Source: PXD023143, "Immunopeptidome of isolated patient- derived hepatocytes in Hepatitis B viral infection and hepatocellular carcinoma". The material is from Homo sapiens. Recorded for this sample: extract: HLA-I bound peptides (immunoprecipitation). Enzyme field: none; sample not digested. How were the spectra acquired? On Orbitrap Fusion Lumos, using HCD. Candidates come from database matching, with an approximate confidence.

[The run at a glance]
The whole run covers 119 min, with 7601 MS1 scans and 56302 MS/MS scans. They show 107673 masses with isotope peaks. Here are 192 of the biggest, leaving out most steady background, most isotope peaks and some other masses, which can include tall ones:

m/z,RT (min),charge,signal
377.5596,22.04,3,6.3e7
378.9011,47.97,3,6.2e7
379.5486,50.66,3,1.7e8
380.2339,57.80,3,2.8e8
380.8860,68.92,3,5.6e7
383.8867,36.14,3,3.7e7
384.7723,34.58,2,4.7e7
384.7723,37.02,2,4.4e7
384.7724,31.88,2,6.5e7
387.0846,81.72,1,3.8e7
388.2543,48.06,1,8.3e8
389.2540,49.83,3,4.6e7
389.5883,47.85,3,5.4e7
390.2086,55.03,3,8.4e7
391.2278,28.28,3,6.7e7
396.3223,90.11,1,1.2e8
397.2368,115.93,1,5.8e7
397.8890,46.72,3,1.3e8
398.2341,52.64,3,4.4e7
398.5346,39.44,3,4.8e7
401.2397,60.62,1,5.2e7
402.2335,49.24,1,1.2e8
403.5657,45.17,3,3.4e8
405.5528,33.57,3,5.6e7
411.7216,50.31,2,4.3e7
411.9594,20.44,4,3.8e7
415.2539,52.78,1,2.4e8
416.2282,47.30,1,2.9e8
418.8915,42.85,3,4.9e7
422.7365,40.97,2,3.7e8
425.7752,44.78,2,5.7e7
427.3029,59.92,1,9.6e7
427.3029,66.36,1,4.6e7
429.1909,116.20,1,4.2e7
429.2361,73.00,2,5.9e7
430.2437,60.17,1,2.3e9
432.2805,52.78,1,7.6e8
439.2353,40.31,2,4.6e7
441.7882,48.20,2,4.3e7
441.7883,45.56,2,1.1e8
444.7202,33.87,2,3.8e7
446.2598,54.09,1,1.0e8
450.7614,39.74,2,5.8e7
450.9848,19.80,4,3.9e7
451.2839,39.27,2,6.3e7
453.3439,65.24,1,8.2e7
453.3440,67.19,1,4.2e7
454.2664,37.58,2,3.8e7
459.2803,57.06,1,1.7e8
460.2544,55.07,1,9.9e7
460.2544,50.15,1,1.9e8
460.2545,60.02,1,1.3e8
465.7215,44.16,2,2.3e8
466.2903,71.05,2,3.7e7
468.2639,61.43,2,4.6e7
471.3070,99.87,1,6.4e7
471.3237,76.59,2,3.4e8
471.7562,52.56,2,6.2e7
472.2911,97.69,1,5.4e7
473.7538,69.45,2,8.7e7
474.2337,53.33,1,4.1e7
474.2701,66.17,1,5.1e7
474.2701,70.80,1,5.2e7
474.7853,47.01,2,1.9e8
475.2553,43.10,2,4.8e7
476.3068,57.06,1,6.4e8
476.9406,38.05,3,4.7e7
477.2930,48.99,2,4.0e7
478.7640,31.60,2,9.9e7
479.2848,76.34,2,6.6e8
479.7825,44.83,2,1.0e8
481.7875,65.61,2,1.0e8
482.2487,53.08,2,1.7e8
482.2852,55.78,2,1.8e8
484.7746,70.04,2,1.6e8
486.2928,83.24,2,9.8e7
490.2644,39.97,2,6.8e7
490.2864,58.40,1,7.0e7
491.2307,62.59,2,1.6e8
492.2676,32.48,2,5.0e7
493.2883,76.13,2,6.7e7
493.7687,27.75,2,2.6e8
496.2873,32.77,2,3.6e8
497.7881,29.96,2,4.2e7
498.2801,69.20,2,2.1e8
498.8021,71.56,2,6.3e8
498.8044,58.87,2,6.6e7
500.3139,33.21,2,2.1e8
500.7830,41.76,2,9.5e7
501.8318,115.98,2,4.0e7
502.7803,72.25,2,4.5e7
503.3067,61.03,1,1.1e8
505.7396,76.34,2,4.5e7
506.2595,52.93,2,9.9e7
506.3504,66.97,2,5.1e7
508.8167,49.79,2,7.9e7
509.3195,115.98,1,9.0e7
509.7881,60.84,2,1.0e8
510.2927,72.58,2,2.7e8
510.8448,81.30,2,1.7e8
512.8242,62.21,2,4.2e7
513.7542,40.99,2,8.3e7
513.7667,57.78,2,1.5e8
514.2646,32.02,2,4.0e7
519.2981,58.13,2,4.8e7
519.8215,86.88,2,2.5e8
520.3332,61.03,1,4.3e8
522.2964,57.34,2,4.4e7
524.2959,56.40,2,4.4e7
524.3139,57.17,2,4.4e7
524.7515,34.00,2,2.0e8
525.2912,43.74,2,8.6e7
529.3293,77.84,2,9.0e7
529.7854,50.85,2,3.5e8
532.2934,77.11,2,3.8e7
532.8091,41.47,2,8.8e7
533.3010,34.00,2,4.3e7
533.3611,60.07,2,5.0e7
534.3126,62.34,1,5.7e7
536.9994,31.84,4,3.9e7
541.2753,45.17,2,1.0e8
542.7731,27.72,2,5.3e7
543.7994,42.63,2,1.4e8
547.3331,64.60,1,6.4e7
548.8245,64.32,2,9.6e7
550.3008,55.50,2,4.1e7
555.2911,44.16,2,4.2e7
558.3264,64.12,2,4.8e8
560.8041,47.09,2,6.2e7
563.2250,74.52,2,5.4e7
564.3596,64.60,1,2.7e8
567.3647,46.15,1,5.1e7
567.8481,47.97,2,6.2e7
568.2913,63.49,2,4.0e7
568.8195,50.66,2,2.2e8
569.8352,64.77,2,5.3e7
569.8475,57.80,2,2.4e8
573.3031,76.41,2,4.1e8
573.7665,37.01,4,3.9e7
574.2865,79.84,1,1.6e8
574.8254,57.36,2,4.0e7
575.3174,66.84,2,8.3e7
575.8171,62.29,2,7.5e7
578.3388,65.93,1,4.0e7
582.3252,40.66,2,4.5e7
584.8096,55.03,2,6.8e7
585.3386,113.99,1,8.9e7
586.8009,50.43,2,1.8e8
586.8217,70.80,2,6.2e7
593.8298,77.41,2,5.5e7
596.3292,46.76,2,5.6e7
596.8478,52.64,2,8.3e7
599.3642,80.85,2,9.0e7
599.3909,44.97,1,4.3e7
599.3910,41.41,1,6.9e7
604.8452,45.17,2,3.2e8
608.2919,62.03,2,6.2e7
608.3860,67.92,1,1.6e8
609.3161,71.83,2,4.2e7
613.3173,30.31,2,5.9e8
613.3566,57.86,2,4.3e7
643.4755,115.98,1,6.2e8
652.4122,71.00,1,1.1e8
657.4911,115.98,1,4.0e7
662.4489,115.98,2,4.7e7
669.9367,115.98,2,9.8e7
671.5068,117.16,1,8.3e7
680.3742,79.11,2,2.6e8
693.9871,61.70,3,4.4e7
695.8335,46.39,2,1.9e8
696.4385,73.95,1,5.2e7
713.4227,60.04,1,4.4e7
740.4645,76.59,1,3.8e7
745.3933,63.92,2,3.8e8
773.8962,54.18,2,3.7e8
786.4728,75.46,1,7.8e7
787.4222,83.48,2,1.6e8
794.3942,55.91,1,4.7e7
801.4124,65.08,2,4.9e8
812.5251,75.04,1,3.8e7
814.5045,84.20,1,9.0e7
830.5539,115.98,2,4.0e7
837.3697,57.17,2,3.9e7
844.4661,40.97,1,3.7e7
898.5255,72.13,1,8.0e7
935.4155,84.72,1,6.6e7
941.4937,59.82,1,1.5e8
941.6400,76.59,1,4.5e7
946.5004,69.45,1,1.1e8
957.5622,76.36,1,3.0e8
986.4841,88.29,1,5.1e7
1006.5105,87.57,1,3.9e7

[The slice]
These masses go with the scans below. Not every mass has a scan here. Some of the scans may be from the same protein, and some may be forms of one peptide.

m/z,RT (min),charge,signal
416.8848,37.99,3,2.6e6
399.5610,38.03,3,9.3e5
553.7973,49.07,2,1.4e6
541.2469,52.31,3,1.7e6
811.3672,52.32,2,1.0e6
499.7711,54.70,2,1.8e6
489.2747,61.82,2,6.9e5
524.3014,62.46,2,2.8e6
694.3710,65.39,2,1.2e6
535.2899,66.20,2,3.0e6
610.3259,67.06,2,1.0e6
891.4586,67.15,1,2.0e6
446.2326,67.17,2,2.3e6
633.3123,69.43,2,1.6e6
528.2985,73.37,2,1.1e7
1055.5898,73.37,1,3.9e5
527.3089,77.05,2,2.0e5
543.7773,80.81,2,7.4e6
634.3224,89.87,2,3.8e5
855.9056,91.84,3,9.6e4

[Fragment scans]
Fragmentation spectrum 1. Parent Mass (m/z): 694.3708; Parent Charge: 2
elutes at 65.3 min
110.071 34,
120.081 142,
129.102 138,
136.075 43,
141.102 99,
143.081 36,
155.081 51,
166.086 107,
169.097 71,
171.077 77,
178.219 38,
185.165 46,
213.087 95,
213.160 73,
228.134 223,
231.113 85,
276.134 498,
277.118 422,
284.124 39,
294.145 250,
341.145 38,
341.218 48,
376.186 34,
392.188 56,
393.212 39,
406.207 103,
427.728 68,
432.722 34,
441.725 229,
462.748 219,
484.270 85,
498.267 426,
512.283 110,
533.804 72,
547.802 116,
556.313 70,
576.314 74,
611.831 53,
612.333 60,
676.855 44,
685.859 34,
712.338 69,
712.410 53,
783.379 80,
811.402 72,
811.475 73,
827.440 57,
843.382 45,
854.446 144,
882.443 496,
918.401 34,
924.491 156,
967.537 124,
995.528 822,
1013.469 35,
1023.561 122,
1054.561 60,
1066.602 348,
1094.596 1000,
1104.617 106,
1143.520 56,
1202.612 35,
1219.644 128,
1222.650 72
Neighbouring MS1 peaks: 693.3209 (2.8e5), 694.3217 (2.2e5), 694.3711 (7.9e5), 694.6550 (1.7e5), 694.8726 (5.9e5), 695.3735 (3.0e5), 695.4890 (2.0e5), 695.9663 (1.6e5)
Interpreted peaks: 120.081 [imm. F] | 141.102 [a(2)] | 166.086 [y(1)] | 169.097 [b(2)] | 185.165 [VL-CO internal] | 213.087 [PD internal] | 213.160 [VL internal] | 228.134 [VQ internal] | 276.134 [y(2)-H2O] | 277.118 [y(2)-NH3] | 284.124 [b(3)] | 294.145 [y(2)] | 341.145 [b(4)] | 341.218 [LVQ internal] | 376.186 [y(3)-NH3] | 392.188 [b(8)++] | 393.212 [y(3)] | 432.722 [b(9)-H2O++] | 441.725 [b(9)++] | 498.267 [b(10)++] | 547.802 [b(11)++] | 611.831 [b(12)++] | 612.333 [b(12)++ M+1] | 685.859 [prec-NH3++] | 712.338 [b(7)] | 783.379 [b(8)] | 854.446 [a(9)] | 882.443 [b(9)] | 967.537 [a(10)] | 995.528 [b(10)] | 1066.602 [a(11)] | 1094.596 [b(11)] | 1104.617 [y(10)] | 1202.612 [y(11)-NH3] | 1219.644 [y(11)] | 1222.650 [b(12)]
Putative IDs:
#1 APDGSQRAVLVQF [secure, 99%]
Source protein: DNA-directed RNA polymerase I subunit RPA49 (POLR1E, Q9GZS1)

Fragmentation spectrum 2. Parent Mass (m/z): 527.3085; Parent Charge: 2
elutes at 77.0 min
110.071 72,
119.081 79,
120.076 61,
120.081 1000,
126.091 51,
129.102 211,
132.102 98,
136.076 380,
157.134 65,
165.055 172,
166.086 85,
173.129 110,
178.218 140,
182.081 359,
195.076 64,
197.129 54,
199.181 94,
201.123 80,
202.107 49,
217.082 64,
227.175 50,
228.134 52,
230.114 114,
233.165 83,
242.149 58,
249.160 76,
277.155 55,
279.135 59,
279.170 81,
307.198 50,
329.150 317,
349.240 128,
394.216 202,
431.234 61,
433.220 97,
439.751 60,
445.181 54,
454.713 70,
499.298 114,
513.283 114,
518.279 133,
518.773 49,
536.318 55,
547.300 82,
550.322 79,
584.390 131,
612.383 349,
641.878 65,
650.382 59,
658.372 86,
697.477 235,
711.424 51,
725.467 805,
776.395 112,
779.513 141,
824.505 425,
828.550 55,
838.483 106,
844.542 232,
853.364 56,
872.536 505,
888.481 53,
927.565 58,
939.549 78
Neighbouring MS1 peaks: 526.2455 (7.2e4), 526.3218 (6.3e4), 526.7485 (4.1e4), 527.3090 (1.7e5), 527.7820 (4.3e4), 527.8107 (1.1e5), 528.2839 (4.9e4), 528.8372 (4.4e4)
Interpreted peaks: 120.081 [imm. F] | 136.076 [imm. Y] | 182.081 [y(1)] | 199.181 [LI-CO internal] | 227.175 [LI internal] | 230.114 [b(2)] | 242.149 [QL internal] | 329.150 [y(2)] | 499.298 [b(4)] | 584.390 [a(5)] | 612.383 [b(5)] | 697.477 [a(6)] | 711.424 [y(5)] | 725.467 [b(6)] | 824.505 [y(6)] | 844.542 [a(7)] | 872.536 [b(7)]
Putative IDs:
#1 TQLRLIFY [uncertain, 50%]
#2 TQLRIIFY [uncertain, 50%]
The sequence fits with Ile and with Leu.
Source protein: Large neutral amino acids transporter small subunit 3 (SLC43A1, O75387) (or a close relative)

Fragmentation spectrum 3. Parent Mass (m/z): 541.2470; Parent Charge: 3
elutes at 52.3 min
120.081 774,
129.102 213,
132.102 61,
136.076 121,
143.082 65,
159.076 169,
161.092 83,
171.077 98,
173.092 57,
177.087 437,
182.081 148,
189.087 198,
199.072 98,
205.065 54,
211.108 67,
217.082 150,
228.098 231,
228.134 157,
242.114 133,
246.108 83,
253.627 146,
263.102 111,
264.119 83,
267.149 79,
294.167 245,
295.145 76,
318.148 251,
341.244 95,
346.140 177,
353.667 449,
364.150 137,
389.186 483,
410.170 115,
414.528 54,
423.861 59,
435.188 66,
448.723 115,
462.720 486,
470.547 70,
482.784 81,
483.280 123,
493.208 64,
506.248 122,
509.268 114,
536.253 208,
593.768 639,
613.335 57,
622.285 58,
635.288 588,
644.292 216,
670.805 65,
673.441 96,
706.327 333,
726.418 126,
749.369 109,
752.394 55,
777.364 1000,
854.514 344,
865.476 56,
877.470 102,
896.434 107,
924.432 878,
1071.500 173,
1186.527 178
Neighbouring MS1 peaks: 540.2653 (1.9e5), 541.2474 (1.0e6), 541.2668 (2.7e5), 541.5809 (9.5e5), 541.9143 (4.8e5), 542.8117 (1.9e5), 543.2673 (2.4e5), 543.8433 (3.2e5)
Interpreted peaks: 120.081 [imm. F] | 143.082 [AA internal] | 159.076 [y(2)-H2O] | 161.092 [ST-CO internal] | 171.077 [ST-H2O internal] | 173.092 [TA internal] | 177.087 [y(2)] | 189.087 [ST internal] | 199.072 [DT-H2O internal] | 217.082 [DT internal] | 246.108 [y(3)-H2O] | 253.627 [b(4)++] | 263.102 [FD internal] | 264.119 [y(3)] | 267.149 [FF-CO internal] | 294.167 [b(2)] | 295.145 [FF internal] | 318.148 [b(5)++] | 346.140 [FDT-H2O internal] | 353.667 [b(6)++] | 364.150 [FDT internal] | 389.186 [b(7)++] | 410.170 [FFD internal] | 435.188 [FDTA internal] | 462.720 [b(8)++] | 506.248 [b(4)] | 536.253 [b(9)++] | 593.768 [b(10)++] | 635.288 [b(5)] | 644.292 [b(11)++] | 670.805 [b(12)-H2O++] | 706.327 [b(6)] | 749.369 [a(7)] | 777.364 [b(7)] | 896.434 [a(8)] | 924.432 [b(8)] | 1071.500 [b(9)] | 1186.527 [b(10)]
Putative IDs:
#1 RHPDEAAFFDTASTG [secure, 99%]
Source protein: Fibrinogen alpha chain (FGA, P02671)

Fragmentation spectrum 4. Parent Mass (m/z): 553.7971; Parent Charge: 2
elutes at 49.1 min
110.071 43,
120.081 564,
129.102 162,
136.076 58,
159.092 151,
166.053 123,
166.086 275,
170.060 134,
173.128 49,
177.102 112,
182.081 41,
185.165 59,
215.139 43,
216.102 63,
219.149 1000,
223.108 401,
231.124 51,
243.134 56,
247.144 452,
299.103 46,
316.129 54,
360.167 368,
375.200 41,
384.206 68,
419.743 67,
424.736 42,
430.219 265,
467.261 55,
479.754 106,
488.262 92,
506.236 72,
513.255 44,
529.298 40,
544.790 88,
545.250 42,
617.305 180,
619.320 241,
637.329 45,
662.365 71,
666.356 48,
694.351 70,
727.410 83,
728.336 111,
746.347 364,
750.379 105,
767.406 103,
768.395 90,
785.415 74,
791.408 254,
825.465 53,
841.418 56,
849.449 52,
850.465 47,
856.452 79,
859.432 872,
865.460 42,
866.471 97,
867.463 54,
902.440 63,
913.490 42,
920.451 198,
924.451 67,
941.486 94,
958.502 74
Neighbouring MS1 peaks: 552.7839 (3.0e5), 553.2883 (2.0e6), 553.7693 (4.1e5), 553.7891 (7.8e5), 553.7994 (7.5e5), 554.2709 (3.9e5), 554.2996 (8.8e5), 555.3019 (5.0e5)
Interpreted peaks: 120.081 [imm. F] | 166.086 [y(1)] | 223.108 [y(2)] | 384.206 [b(7)-H2O++] | 467.261 [b(4)-NH3] | 544.790 [prec-H2O++] | 666.356 [b(6)-H2O] | 767.406 [b(7)-H2O] | 768.395 [b(7)-NH3] | 785.415 [b(7)] | 850.465 [y(8)] | 866.471 [b(8)-H2O] | 867.463 [b(8)-NH3]
Putative IDs:
#1 QQKVAETVGF [probable, 90%]
Source protein: Large neutral amino acids transporter small subunit 3 (SLC43A1, O75387)
Likely interfering peptide: WEEVRGALM[+15.9949] [z=2] - 166.053 [y(1)] | 316.129 [b(2)] | 662.365 [y(6)] | 791.408 [y(7)] | 920.451 [y(8)] | 941.486 [b(8)]

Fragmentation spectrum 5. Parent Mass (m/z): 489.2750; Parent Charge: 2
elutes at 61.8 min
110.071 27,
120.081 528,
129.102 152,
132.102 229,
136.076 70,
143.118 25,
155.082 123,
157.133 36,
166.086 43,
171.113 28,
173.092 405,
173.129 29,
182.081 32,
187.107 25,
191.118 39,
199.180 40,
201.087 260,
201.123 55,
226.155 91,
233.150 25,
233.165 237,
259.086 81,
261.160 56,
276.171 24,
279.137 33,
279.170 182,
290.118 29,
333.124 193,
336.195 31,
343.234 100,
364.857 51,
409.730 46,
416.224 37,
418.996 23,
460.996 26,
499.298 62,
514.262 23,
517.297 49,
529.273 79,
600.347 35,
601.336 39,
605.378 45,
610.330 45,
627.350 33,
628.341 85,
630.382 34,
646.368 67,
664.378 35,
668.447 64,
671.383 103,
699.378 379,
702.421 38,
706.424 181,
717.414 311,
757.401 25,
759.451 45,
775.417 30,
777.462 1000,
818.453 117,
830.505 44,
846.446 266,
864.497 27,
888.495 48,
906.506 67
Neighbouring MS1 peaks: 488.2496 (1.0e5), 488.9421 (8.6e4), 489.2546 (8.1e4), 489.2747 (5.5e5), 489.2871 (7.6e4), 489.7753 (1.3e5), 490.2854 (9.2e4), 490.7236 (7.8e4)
Interpreted peaks: 120.081 [imm. F] | 132.102 [y(1)] | 143.118 [VA-CO internal] | 171.113 [VA internal] | 173.092 [a(2)] | 201.087 [b(2)] | 261.160 [y(2)-H2O] | 279.170 [y(2)] | 529.273 [b(5)] | 600.347 [a(6)] | 605.378 [y(5)] | 610.330 [b(6)-H2O] | 628.341 [b(6)] | 671.383 [a(7)] | 699.378 [b(7)] | 706.424 [y(6)] | 759.451 [y(7)-H2O] | 777.462 [y(7)] | 818.453 [a(8)] | 846.446 [b(8)] | 888.495 [y(8)-H2O] | 906.506 [y(8)]
Putative IDs:
#1 AEATRVAFL [secure, 99%]
Source protein: Intraflagellar transport protein 70B (IFT70B, Q8N4P2)

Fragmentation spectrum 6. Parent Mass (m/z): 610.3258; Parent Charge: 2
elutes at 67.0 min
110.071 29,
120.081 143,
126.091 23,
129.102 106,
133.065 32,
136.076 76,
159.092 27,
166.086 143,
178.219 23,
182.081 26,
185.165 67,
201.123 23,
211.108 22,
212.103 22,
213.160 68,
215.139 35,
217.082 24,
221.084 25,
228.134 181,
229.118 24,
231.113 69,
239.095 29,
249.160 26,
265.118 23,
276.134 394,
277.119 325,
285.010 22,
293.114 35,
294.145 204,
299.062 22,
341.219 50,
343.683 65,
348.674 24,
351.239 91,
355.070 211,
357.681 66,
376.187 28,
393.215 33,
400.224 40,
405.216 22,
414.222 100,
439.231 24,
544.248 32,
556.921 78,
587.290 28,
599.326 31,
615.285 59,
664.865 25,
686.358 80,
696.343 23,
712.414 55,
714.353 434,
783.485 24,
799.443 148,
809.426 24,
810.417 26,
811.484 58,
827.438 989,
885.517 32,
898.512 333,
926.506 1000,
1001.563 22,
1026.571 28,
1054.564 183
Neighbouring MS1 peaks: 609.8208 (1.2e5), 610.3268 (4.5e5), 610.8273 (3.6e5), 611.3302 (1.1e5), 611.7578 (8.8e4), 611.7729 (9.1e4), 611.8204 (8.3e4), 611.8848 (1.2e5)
Against scan 1, this peptide measures about 168.09 Da lighter. Shared peaks include that scan's y(1), y(2) and y(3). Moved by the same mass, divided by the ion's charge: that scan's b(7) to 544.248 (b(5) here), b(8) to 615.285 (b(6) here), b(9) to 714.353 (b(7) here), b(9)++ to 357.681 (b(7)++ here), b(10) to 827.438 (b(8) here).
Interpreted peaks: 120.081 [imm. F] | 166.086 [y(1)] | 185.165 [VL-CO internal] | 213.160 [VL internal] | 228.134 [VQ internal] | 276.134 [y(2)-H2O] | 277.119 [y(2)-NH3] | 294.145 [y(2)] | 341.219 [LVQ internal] | 348.674 [b(7)-H2O++] | 357.681 [b(7)++] | 376.187 [y(3)-NH3] | 393.215 [y(3)] | 405.216 [b(8)-H2O++] | 414.222 [b(8)++] | 544.248 [b(5)] | 587.290 [a(6)] | 615.285 [b(6)] | 686.358 [a(7)] | 696.343 [b(7)-H2O] | 714.353 [b(7)] | 799.443 [a(8)] | 809.426 [b(8)-H2O] | 810.417 [b(8)-NH3] | 827.438 [b(8)] | 898.512 [a(9)] | 926.506 [b(9)] | 1026.571 [a(10)] | 1054.564 [b(10)]
Putative IDs:
#1 DGSQRAVLVQF [probable, 95%]
Source protein: DNA-directed RNA polymerase I subunit RPA49 (POLR1E, Q9GZS1)

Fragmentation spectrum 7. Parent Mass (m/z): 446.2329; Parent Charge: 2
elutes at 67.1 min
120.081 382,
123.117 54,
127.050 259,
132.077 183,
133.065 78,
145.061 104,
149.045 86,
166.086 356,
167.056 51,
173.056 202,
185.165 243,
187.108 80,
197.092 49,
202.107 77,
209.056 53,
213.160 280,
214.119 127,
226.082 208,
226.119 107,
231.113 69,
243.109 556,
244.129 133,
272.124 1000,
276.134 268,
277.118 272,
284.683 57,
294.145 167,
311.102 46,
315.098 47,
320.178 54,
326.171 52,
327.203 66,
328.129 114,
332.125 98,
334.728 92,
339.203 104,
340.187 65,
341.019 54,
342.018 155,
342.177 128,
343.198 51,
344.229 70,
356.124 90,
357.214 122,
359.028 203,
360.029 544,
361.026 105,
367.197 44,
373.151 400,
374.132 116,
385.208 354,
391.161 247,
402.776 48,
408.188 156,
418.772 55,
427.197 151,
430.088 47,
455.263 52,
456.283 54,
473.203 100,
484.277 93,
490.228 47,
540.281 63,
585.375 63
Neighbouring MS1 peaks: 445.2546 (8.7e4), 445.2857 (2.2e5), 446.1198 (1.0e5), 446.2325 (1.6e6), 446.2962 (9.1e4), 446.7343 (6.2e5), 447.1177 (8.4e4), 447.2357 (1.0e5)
Interpreted peaks: 120.081 [imm. F] | 145.061 [a(2)] | 166.086 [y(1)] | 173.056 [b(2)] | 244.129 [a(3)] | 272.124 [b(3)] | 276.134 [y(2)-H2O] | 277.118 [y(2)-NH3] | 294.145 [y(2)] | 327.203 [LVN internal] | 342.177 [VNQ internal] | 357.214 [a(4)] | 367.197 [b(4)-H2O] | 385.208 [b(4)] | 391.161 [y(3)-NH3] | 408.188 [y(3)] | 455.263 [LVNQ internal] | 456.283 [a(5)] | 484.277 [b(5)] | 490.228 [y(4)-NH3]
Putative IDs:
#1 GDVLVNQF [secure, 99%]
Source protein: A-kinase anchor protein 13 (AKAP13, Q12802)

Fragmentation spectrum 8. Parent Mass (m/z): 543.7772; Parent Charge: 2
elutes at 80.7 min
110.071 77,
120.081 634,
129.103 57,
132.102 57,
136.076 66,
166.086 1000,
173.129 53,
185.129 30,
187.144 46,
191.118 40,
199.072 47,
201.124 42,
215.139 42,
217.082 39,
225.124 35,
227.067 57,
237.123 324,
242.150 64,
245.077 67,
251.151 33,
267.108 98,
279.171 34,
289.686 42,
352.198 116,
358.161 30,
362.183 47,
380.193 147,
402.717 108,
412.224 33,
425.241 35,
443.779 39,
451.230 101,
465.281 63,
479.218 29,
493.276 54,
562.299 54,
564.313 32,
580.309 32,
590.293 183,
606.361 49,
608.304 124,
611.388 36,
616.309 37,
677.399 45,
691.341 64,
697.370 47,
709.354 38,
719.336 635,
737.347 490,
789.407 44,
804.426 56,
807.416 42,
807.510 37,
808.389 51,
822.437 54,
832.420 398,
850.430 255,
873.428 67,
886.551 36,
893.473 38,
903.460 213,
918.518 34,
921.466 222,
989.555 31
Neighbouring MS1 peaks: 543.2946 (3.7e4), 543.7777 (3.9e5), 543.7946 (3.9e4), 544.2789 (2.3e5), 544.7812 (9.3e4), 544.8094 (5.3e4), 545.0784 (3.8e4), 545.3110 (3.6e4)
Interpreted peaks: 110.071 [imm. H] | 120.081 [imm. F] | 166.086 [y(1)] | 185.129 [IA internal] | 217.082 [a(2)] | 227.067 [b(2)-H2O] | 237.123 [y(2)] | 245.077 [b(2)] | 251.151 [IH internal] | 267.108 [HE internal] | 358.161 [b(3)] | 362.183 [IHE-H2O internal] | 380.193 [IHE internal] | 451.230 [HEIA internal] | 493.276 [LIHE internal] | 580.309 [a(5)] | 590.293 [b(5)-H2O] | 608.304 [b(5)] | 616.309 [y(5)] | 709.354 [a(6)] | 719.336 [b(6)-H2O] | 737.347 [b(6)] | 822.437 [a(7)] | 832.420 [b(7)-H2O] | 850.430 [b(7)] | 893.473 [a(8)] | 903.460 [b(8)-H2O] | 921.466 [b(8)]
Putative IDs:
#1 EDLIHEIAF [secure, 99%]
Source protein: Ribosomal protein uL30-like (RPL7L1, Q6DKI1)

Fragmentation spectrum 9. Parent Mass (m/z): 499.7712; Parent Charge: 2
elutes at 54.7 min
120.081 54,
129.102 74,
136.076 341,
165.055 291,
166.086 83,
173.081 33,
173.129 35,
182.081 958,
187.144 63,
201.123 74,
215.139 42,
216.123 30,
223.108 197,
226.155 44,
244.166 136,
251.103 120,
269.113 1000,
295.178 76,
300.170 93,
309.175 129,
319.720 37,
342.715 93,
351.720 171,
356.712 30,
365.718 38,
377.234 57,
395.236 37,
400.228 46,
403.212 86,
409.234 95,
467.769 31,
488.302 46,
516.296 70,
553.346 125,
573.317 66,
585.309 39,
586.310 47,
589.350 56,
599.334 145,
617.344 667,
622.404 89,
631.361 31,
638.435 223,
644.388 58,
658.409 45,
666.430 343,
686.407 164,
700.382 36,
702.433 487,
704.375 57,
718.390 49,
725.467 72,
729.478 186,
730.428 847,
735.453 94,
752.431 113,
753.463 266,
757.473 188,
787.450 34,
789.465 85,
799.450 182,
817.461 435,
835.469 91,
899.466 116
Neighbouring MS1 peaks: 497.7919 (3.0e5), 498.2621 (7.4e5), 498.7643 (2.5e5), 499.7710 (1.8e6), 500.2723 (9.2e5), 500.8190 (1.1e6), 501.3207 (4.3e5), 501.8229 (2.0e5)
Interpreted peaks: 136.076 [imm. Y] | 173.129 [IS-CO internal] | 182.081 [y(1)] | 187.144 [LT-CO internal] | 201.123 [IS internal] | 215.139 [LT internal] | 251.103 [y(2)-H2O] | 269.113 [y(2)] | 300.170 [b(5)-H2O++] | 309.175 [b(5)++] | 356.712 [b(6)-H2O++] | 365.718 [b(6)++] | 400.228 [b(7)-H2O++] | 403.212 [b(3)] | 409.234 [b(7)++] | 467.769 [prec-CH4SO++] | 488.302 [a(4)] | 516.296 [b(4)] | 553.346 [b(5)-CH4SO] | 589.350 [a(5)] | 599.334 [b(5)-H2O] | 617.344 [b(5)] | 666.430 [b(6)-CH4SO] | 702.433 [a(6)] | 730.428 [b(6)] | 752.431 [y(6)] | 753.463 [b(7)-CH4SO] | 789.465 [a(7)] | 799.450 [b(7)-H2O] | 817.461 [b(7)] | 835.469 [y(7)-CH4SO] | 899.466 [y(7)]
Putative IDs:
#1 VM[+15.9949]RLTISY [secure, 99%]
Source protein: Hypoxia-inducible factor 1-alpha (HIF1A, Q16665)

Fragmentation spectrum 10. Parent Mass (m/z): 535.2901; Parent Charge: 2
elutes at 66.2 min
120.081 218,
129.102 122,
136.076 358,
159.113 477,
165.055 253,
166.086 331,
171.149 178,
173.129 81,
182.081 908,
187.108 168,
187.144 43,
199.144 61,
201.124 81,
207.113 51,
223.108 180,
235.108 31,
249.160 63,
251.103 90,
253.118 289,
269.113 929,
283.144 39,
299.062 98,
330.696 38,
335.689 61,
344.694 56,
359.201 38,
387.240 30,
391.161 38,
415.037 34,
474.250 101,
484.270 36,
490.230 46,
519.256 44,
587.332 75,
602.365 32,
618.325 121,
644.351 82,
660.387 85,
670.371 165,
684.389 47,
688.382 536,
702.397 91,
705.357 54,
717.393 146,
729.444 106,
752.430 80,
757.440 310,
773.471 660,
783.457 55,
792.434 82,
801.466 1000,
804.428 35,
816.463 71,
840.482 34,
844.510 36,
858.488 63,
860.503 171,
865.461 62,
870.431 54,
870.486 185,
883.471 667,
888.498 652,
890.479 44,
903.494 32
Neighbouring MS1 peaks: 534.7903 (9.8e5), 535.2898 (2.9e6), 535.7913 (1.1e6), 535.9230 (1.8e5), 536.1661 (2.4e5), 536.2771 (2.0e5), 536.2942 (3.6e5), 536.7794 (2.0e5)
Against scan 9, the neutral mass is about 71.04 Da heavier. Shared peaks include scan 9's y(1), y(2) and y(6). Shifted by that mass, divided by the ion's charge: that scan's b(3) to 474.250 (b(4) here), b(4) to 587.332 (b(5) here), b(5) to 688.382 (b(6) here), b(5)++ to 344.694 (b(6)++ here), b(6) to 801.466 (b(7) here).
Interpreted peaks: 136.076 [imm. Y] | 159.113 [a(2)] | 173.129 [IS-CO internal] | 182.081 [y(1)] | 187.108 [b(2)] | 201.124 [IS internal] | 251.103 [y(2)-H2O] | 269.113 [y(2)] | 335.689 [b(6)-H2O++] | 344.694 [b(6)++] | 474.250 [b(4)] | 587.332 [b(5)] | 660.387 [a(6)] | 670.371 [b(6)-H2O] | 688.382 [b(6)] | 752.430 [y(6)] | 773.471 [a(7)] | 783.457 [b(7)-H2O] | 801.466 [b(7)] | 860.503 [a(8)] | 865.461 [y(7)-H2O] | 870.486 [b(8)-H2O] | 883.471 [y(7)] | 888.498 [b(8)]
Putative IDs:
#1 SVMRLTISY [secure, 99%]
Source protein: Hypoxia-inducible factor 1-alpha (HIF1A, Q16665)

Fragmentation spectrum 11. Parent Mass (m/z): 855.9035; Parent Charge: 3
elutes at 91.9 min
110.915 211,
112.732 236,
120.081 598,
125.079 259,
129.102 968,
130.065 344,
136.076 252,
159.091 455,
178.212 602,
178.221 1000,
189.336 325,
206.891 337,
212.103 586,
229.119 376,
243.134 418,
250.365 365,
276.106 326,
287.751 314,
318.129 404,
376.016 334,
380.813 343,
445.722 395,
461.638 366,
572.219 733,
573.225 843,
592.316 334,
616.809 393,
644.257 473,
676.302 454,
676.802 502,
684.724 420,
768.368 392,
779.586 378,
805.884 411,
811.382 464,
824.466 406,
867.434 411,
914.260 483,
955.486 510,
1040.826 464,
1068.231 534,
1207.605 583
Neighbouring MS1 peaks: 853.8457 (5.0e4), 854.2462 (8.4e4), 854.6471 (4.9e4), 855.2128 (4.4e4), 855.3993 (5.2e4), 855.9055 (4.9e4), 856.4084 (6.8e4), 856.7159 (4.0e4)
Interpreted peaks: none
Putative IDs: no reliable match

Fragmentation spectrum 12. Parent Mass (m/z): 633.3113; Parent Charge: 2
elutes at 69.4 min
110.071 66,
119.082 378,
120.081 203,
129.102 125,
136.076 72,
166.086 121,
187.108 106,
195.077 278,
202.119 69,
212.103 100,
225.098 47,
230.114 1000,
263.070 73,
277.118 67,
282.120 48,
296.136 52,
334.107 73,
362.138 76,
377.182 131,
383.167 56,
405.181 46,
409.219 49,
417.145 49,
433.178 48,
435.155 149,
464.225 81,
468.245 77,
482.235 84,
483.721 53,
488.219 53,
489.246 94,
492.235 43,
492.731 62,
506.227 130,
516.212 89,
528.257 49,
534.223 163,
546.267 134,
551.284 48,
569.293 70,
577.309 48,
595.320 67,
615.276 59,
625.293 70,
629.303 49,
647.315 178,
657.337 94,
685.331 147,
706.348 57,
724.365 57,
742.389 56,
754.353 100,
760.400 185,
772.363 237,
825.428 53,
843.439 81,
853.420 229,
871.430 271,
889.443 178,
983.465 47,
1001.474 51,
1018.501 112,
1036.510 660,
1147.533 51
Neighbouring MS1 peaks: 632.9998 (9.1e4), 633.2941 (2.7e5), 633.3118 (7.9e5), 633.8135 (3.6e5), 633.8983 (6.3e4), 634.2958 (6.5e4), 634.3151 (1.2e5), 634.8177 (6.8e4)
Interpreted peaks: 110.071 [imm. H] | 120.081 [imm. F] | 166.086 [y(1)] | 187.108 [SV internal] | 202.119 [a(2)] | 212.103 [b(2)-H2O] | 225.098 [HS internal] | 230.114 [b(2)] | 277.118 [FE internal] | 282.120 [GHS internal] | 296.136 [TGH internal] | 377.182 [b(3)] | 383.167 [TGHS internal] | 409.219 [LTGH internal] | 488.219 [b(4)-H2O] | 489.246 [y(4)] | 492.235 [b(9)-H2O++] | 506.227 [b(4)] | 528.257 [y(5)-H2O] | 546.267 [y(5)] | 629.303 [y(6)-H2O] | 647.315 [y(6)] | 742.389 [y(7)-H2O] | 760.400 [y(7)] | 871.430 [y(8)-H2O] | 889.443 [y(8)] | 983.465 [b(9)-H2O] | 1001.474 [b(9)] | 1018.501 [y(9)-H2O] | 1036.510 [y(9)] | 1147.533 [y(10)-NH3]
Putative IDs:
#1 TQFELTGHSVF [secure, 99%]
Source protein: Hypoxia-inducible factor 1-alpha (HIF1A, Q16665)

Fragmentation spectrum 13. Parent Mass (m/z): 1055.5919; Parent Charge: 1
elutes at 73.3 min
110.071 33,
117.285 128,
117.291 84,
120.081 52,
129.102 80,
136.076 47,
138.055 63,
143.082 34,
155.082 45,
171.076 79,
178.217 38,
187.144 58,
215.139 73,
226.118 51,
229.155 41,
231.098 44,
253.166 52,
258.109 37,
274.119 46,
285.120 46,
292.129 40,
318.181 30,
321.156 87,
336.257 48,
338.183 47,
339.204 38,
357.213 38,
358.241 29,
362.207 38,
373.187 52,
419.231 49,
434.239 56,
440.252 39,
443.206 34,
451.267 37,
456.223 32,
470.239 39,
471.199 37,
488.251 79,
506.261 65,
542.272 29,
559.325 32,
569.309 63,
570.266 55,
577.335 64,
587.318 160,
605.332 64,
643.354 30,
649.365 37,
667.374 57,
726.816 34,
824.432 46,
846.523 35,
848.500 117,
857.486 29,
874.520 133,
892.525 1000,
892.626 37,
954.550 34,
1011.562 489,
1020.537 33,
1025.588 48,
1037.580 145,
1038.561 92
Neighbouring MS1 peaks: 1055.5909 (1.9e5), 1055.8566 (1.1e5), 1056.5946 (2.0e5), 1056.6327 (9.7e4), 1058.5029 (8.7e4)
Interpreted peaks: 120.081 [imm. F] | 136.076 [imm. Y] | 187.144 [a(2)] | 215.139 [b(2)] | 274.119 [FGS-H2O internal] | 292.129 [FGS internal] | 318.181 [LFG internal] | 338.183 [y(2)] | 357.213 [GSVI internal] | 362.207 [b(3)] | 419.231 [b(4)] | 451.267 [y(3)] | 488.251 [b(5)-H2O] | 506.261 [b(5)] | 577.335 [a(6)] | 587.318 [b(6)-H2O] | 605.332 [b(6)] | 824.432 [y(7)-NH3] | 846.523 [a(8)] | 857.486 [b(8)-NH3] | 874.520 [b(8)] | 954.550 [y(8)] | 1037.580 [prec-H2O] | 1038.561 [prec-NH3]
Putative IDs:
#1 TLFGSVIRY [secure, 99%]
Source protein: Complement C1s subcomponent (C1S, P09871)

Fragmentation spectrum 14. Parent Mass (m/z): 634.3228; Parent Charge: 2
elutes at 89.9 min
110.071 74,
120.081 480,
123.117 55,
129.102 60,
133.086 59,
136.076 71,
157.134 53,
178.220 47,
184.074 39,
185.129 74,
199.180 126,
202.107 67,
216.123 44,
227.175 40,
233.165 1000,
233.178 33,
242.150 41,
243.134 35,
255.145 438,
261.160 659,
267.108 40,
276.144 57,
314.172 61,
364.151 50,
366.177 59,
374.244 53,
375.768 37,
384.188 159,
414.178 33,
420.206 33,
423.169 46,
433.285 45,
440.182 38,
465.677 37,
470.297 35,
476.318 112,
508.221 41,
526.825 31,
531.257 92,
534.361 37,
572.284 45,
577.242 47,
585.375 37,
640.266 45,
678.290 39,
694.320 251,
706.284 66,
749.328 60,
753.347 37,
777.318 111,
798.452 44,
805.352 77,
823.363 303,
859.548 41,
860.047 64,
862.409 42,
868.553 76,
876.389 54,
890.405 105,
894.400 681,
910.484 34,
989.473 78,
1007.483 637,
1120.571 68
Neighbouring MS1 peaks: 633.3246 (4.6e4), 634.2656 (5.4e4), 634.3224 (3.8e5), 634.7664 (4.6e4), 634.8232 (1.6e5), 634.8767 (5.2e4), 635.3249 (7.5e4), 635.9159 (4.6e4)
Interpreted peaks: 110.071 [imm. H] | 120.081 [imm. F] | 136.076 [imm. Y] | 157.134 [IA-CO internal] | 185.129 [IA internal] | 199.180 [LI-CO internal] | 227.175 [LI internal] | 233.165 [a(2)] | 255.145 [y(2)] | 261.160 [b(2)] | 267.108 [EH internal] | 314.172 [IAE internal] | 364.151 [AEY internal] | 366.177 [y(3)-H2O] | 374.244 [b(3)] | 384.188 [y(3)] | 414.178 [FEH internal] | 440.182 [EYF internal] | 531.257 [y(4)] | 577.242 [YFEH internal] | 694.320 [y(5)] | 805.352 [y(6)-H2O] | 823.363 [y(6)] | 876.389 [y(7)-H2O] | 894.400 [y(7)] | 989.473 [y(8)-H2O] | 1007.483 [y(8)] | 1120.571 [y(9)]
Putative IDs:
#1 FLIAEYFEHV [secure, 99%]
Source protein: Betaine--homocysteine S-methyltransferase 1 (BHMT, Q93088) (or a close relative)

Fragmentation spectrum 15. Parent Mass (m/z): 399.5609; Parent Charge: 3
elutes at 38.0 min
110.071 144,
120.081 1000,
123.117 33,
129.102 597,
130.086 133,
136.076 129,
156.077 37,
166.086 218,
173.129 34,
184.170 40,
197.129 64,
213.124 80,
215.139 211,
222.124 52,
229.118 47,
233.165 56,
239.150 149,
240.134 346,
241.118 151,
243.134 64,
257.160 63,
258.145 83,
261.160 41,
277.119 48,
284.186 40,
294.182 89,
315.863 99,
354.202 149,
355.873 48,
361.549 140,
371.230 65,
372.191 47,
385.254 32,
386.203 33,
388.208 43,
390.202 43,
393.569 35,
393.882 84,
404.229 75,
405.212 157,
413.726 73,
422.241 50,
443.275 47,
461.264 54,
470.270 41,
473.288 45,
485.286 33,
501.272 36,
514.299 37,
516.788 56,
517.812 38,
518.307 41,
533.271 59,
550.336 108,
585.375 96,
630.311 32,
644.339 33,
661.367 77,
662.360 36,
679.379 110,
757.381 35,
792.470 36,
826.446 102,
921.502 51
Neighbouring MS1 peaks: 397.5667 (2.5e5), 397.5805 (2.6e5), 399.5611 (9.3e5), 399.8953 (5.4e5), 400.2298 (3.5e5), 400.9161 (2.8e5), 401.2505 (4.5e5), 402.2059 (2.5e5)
Interpreted peaks: 120.081 [imm. F] | 166.086 [y(1)] | 215.139 [EL-CO internal] | 233.165 [LF-CO internal] | 240.134 [b(2)-H2O] | 241.118 [b(2)-NH3] | 243.134 [EL internal] | 257.160 [KQ internal] | 258.145 [b(2)] | 261.160 [LF internal] | 277.119 [FE internal] | 294.182 [y(2)] | 354.202 [b(3)-NH3] | 371.230 [b(3)] | 372.191 [ELF-H2O internal] | 385.254 [KQK internal] | 386.203 [EKQ internal] | 390.202 [ELF internal] | 393.882 [prec-NH3+++] | 404.229 [y(3)-H2O] | 405.212 [y(3)-NH3] | 413.726 [y(6)++] | 422.241 [y(3)] | 461.264 [y(7)-H2O++] | 470.270 [y(7)++] | 501.272 [b(4)-NH3] | 514.299 [EKQK internal] | 533.271 [FEKQ internal] | 550.336 [y(4)] | 630.311 [b(5)-NH3] | 661.367 [y(5)-H2O] | 679.379 [y(5)] | 826.446 [y(6)]
Putative IDs:
#1 KELFEKQKF [secure, 99%]
Source protein: Betaine--homocysteine S-methyltransferase 1 (BHMT, Q93088)

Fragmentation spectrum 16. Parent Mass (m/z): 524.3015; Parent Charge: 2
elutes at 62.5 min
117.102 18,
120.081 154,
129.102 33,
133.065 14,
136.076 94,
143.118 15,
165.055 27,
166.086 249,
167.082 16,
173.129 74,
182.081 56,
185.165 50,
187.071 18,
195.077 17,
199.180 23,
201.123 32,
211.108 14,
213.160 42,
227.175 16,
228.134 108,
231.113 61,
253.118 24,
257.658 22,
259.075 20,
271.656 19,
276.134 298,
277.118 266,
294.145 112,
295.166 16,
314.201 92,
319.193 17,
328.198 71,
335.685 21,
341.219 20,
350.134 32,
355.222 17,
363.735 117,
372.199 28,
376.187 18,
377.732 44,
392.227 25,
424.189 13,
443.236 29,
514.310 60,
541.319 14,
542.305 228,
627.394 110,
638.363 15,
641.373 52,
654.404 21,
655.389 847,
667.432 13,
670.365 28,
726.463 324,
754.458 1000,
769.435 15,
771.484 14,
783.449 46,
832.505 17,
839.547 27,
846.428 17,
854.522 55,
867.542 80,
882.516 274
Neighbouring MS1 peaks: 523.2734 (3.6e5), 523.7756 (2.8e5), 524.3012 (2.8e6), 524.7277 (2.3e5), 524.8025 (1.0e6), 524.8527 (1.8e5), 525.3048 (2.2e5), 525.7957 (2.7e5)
Relative to scan 6, the neutral mass is about 172.05 Da lighter. The peaks in common include scan 6's y(1) and y(2). Moved by the same mass, divided by the ion's charge: that scan's b(5) to 372.199 (b(3) here), b(6) to 443.236 (b(4) here), b(7) to 542.305 (b(5) here), b(7)++ to 271.656 (b(5)++ here), b(8) to 655.389 (b(6) here).
Interpreted peaks: 120.081 [imm. F] | 166.086 [y(1)] | 185.165 [VL-CO internal] | 213.160 [VL internal] | 228.134 [VQ internal] | 271.656 [b(5)++] | 276.134 [y(2)-H2O] | 277.118 [y(2)-NH3] | 294.145 [y(2)] | 319.193 [b(6)-H2O++] | 328.198 [b(6)++] | 341.219 [LVQ internal] | 372.199 [b(3)] | 376.187 [y(3)-NH3] | 377.732 [b(7)++] | 443.236 [b(4)] | 514.310 [a(5)] | 542.305 [b(5)] | 627.394 [a(6)] | 638.363 [b(6)-NH3] | 655.389 [b(6)] | 726.463 [a(7)] | 754.458 [b(7)] | 832.505 [y(7)] | 854.522 [a(8)] | 882.516 [b(8)]
Putative IDs:
#1 SQRAVLVQF [secure, 99%]
Source protein: DNA-directed RNA polymerase I subunit RPA49 (POLR1E, Q9GZS1)

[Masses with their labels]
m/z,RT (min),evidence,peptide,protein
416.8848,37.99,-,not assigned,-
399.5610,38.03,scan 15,KELFEKQKF,BHMT
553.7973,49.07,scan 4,QQKVAETVGF,SLC43A1
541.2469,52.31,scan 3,RHPDEAAFFDTASTG,FGA
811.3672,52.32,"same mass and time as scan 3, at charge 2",RHPDEAAFFDTASTG,FGA
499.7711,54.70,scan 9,VM[+15.9949]RLTISY,HIF1A
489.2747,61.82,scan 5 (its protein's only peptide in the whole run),AEATRVAFL,IFT70B (rests on one peptide)
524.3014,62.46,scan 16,SQRAVLVQF,POLR1E
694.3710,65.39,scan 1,APDGSQRAVLVQF,POLR1E
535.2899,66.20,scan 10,SVMRLTISY,HIF1A
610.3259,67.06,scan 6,DGSQRAVLVQF,POLR1E
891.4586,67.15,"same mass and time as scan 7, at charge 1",GDVLVNQF,AKAP13
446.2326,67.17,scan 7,GDVLVNQF,AKAP13
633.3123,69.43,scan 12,TQFELTGHSVF,HIF1A
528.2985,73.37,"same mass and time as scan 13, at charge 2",TLFGSVIRY,C1S
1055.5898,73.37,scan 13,TLFGSVIRY,C1S
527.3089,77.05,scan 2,TQLRLIFY (I or L uncertain),SLC43A1 (or a close relative)
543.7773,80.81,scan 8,EDLIHEIAF,RPL7L1
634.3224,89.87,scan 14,FLIAEYFEHV,BHMT (or a close relative)
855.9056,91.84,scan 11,not assigned,-

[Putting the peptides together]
- Scans 1, 6 and 16: 3 peptides of DNA-directed RNA polymerase I subunit RPA49 (POLR1E, Q9GZS1). These scans cover residues 16-28 of its 419 residues.
- Scans 2 and 4: 2 peptides of Large neutral amino acids transporter small subunit 3 (SLC43A1, O75387). These scans cover residues 314-321 and 345-354 of its 559 residues. 1 of the peptides could also come from a close relative.
- Scans 9, 10 and 12: 3 peptides of Hypoxia-inducible factor 1-alpha (HIF1A, Q16665). These scans cover residues 58-66 and 123-133 of its 826 residues.
- Scans 14 and 15: 2 peptides of Betaine--homocysteine S-methyltransferase 1 (BHMT, Q93088). These scans cover residues 155-164 and 395-403 of its 406 residues. 1 of the peptides could also come from a close relative.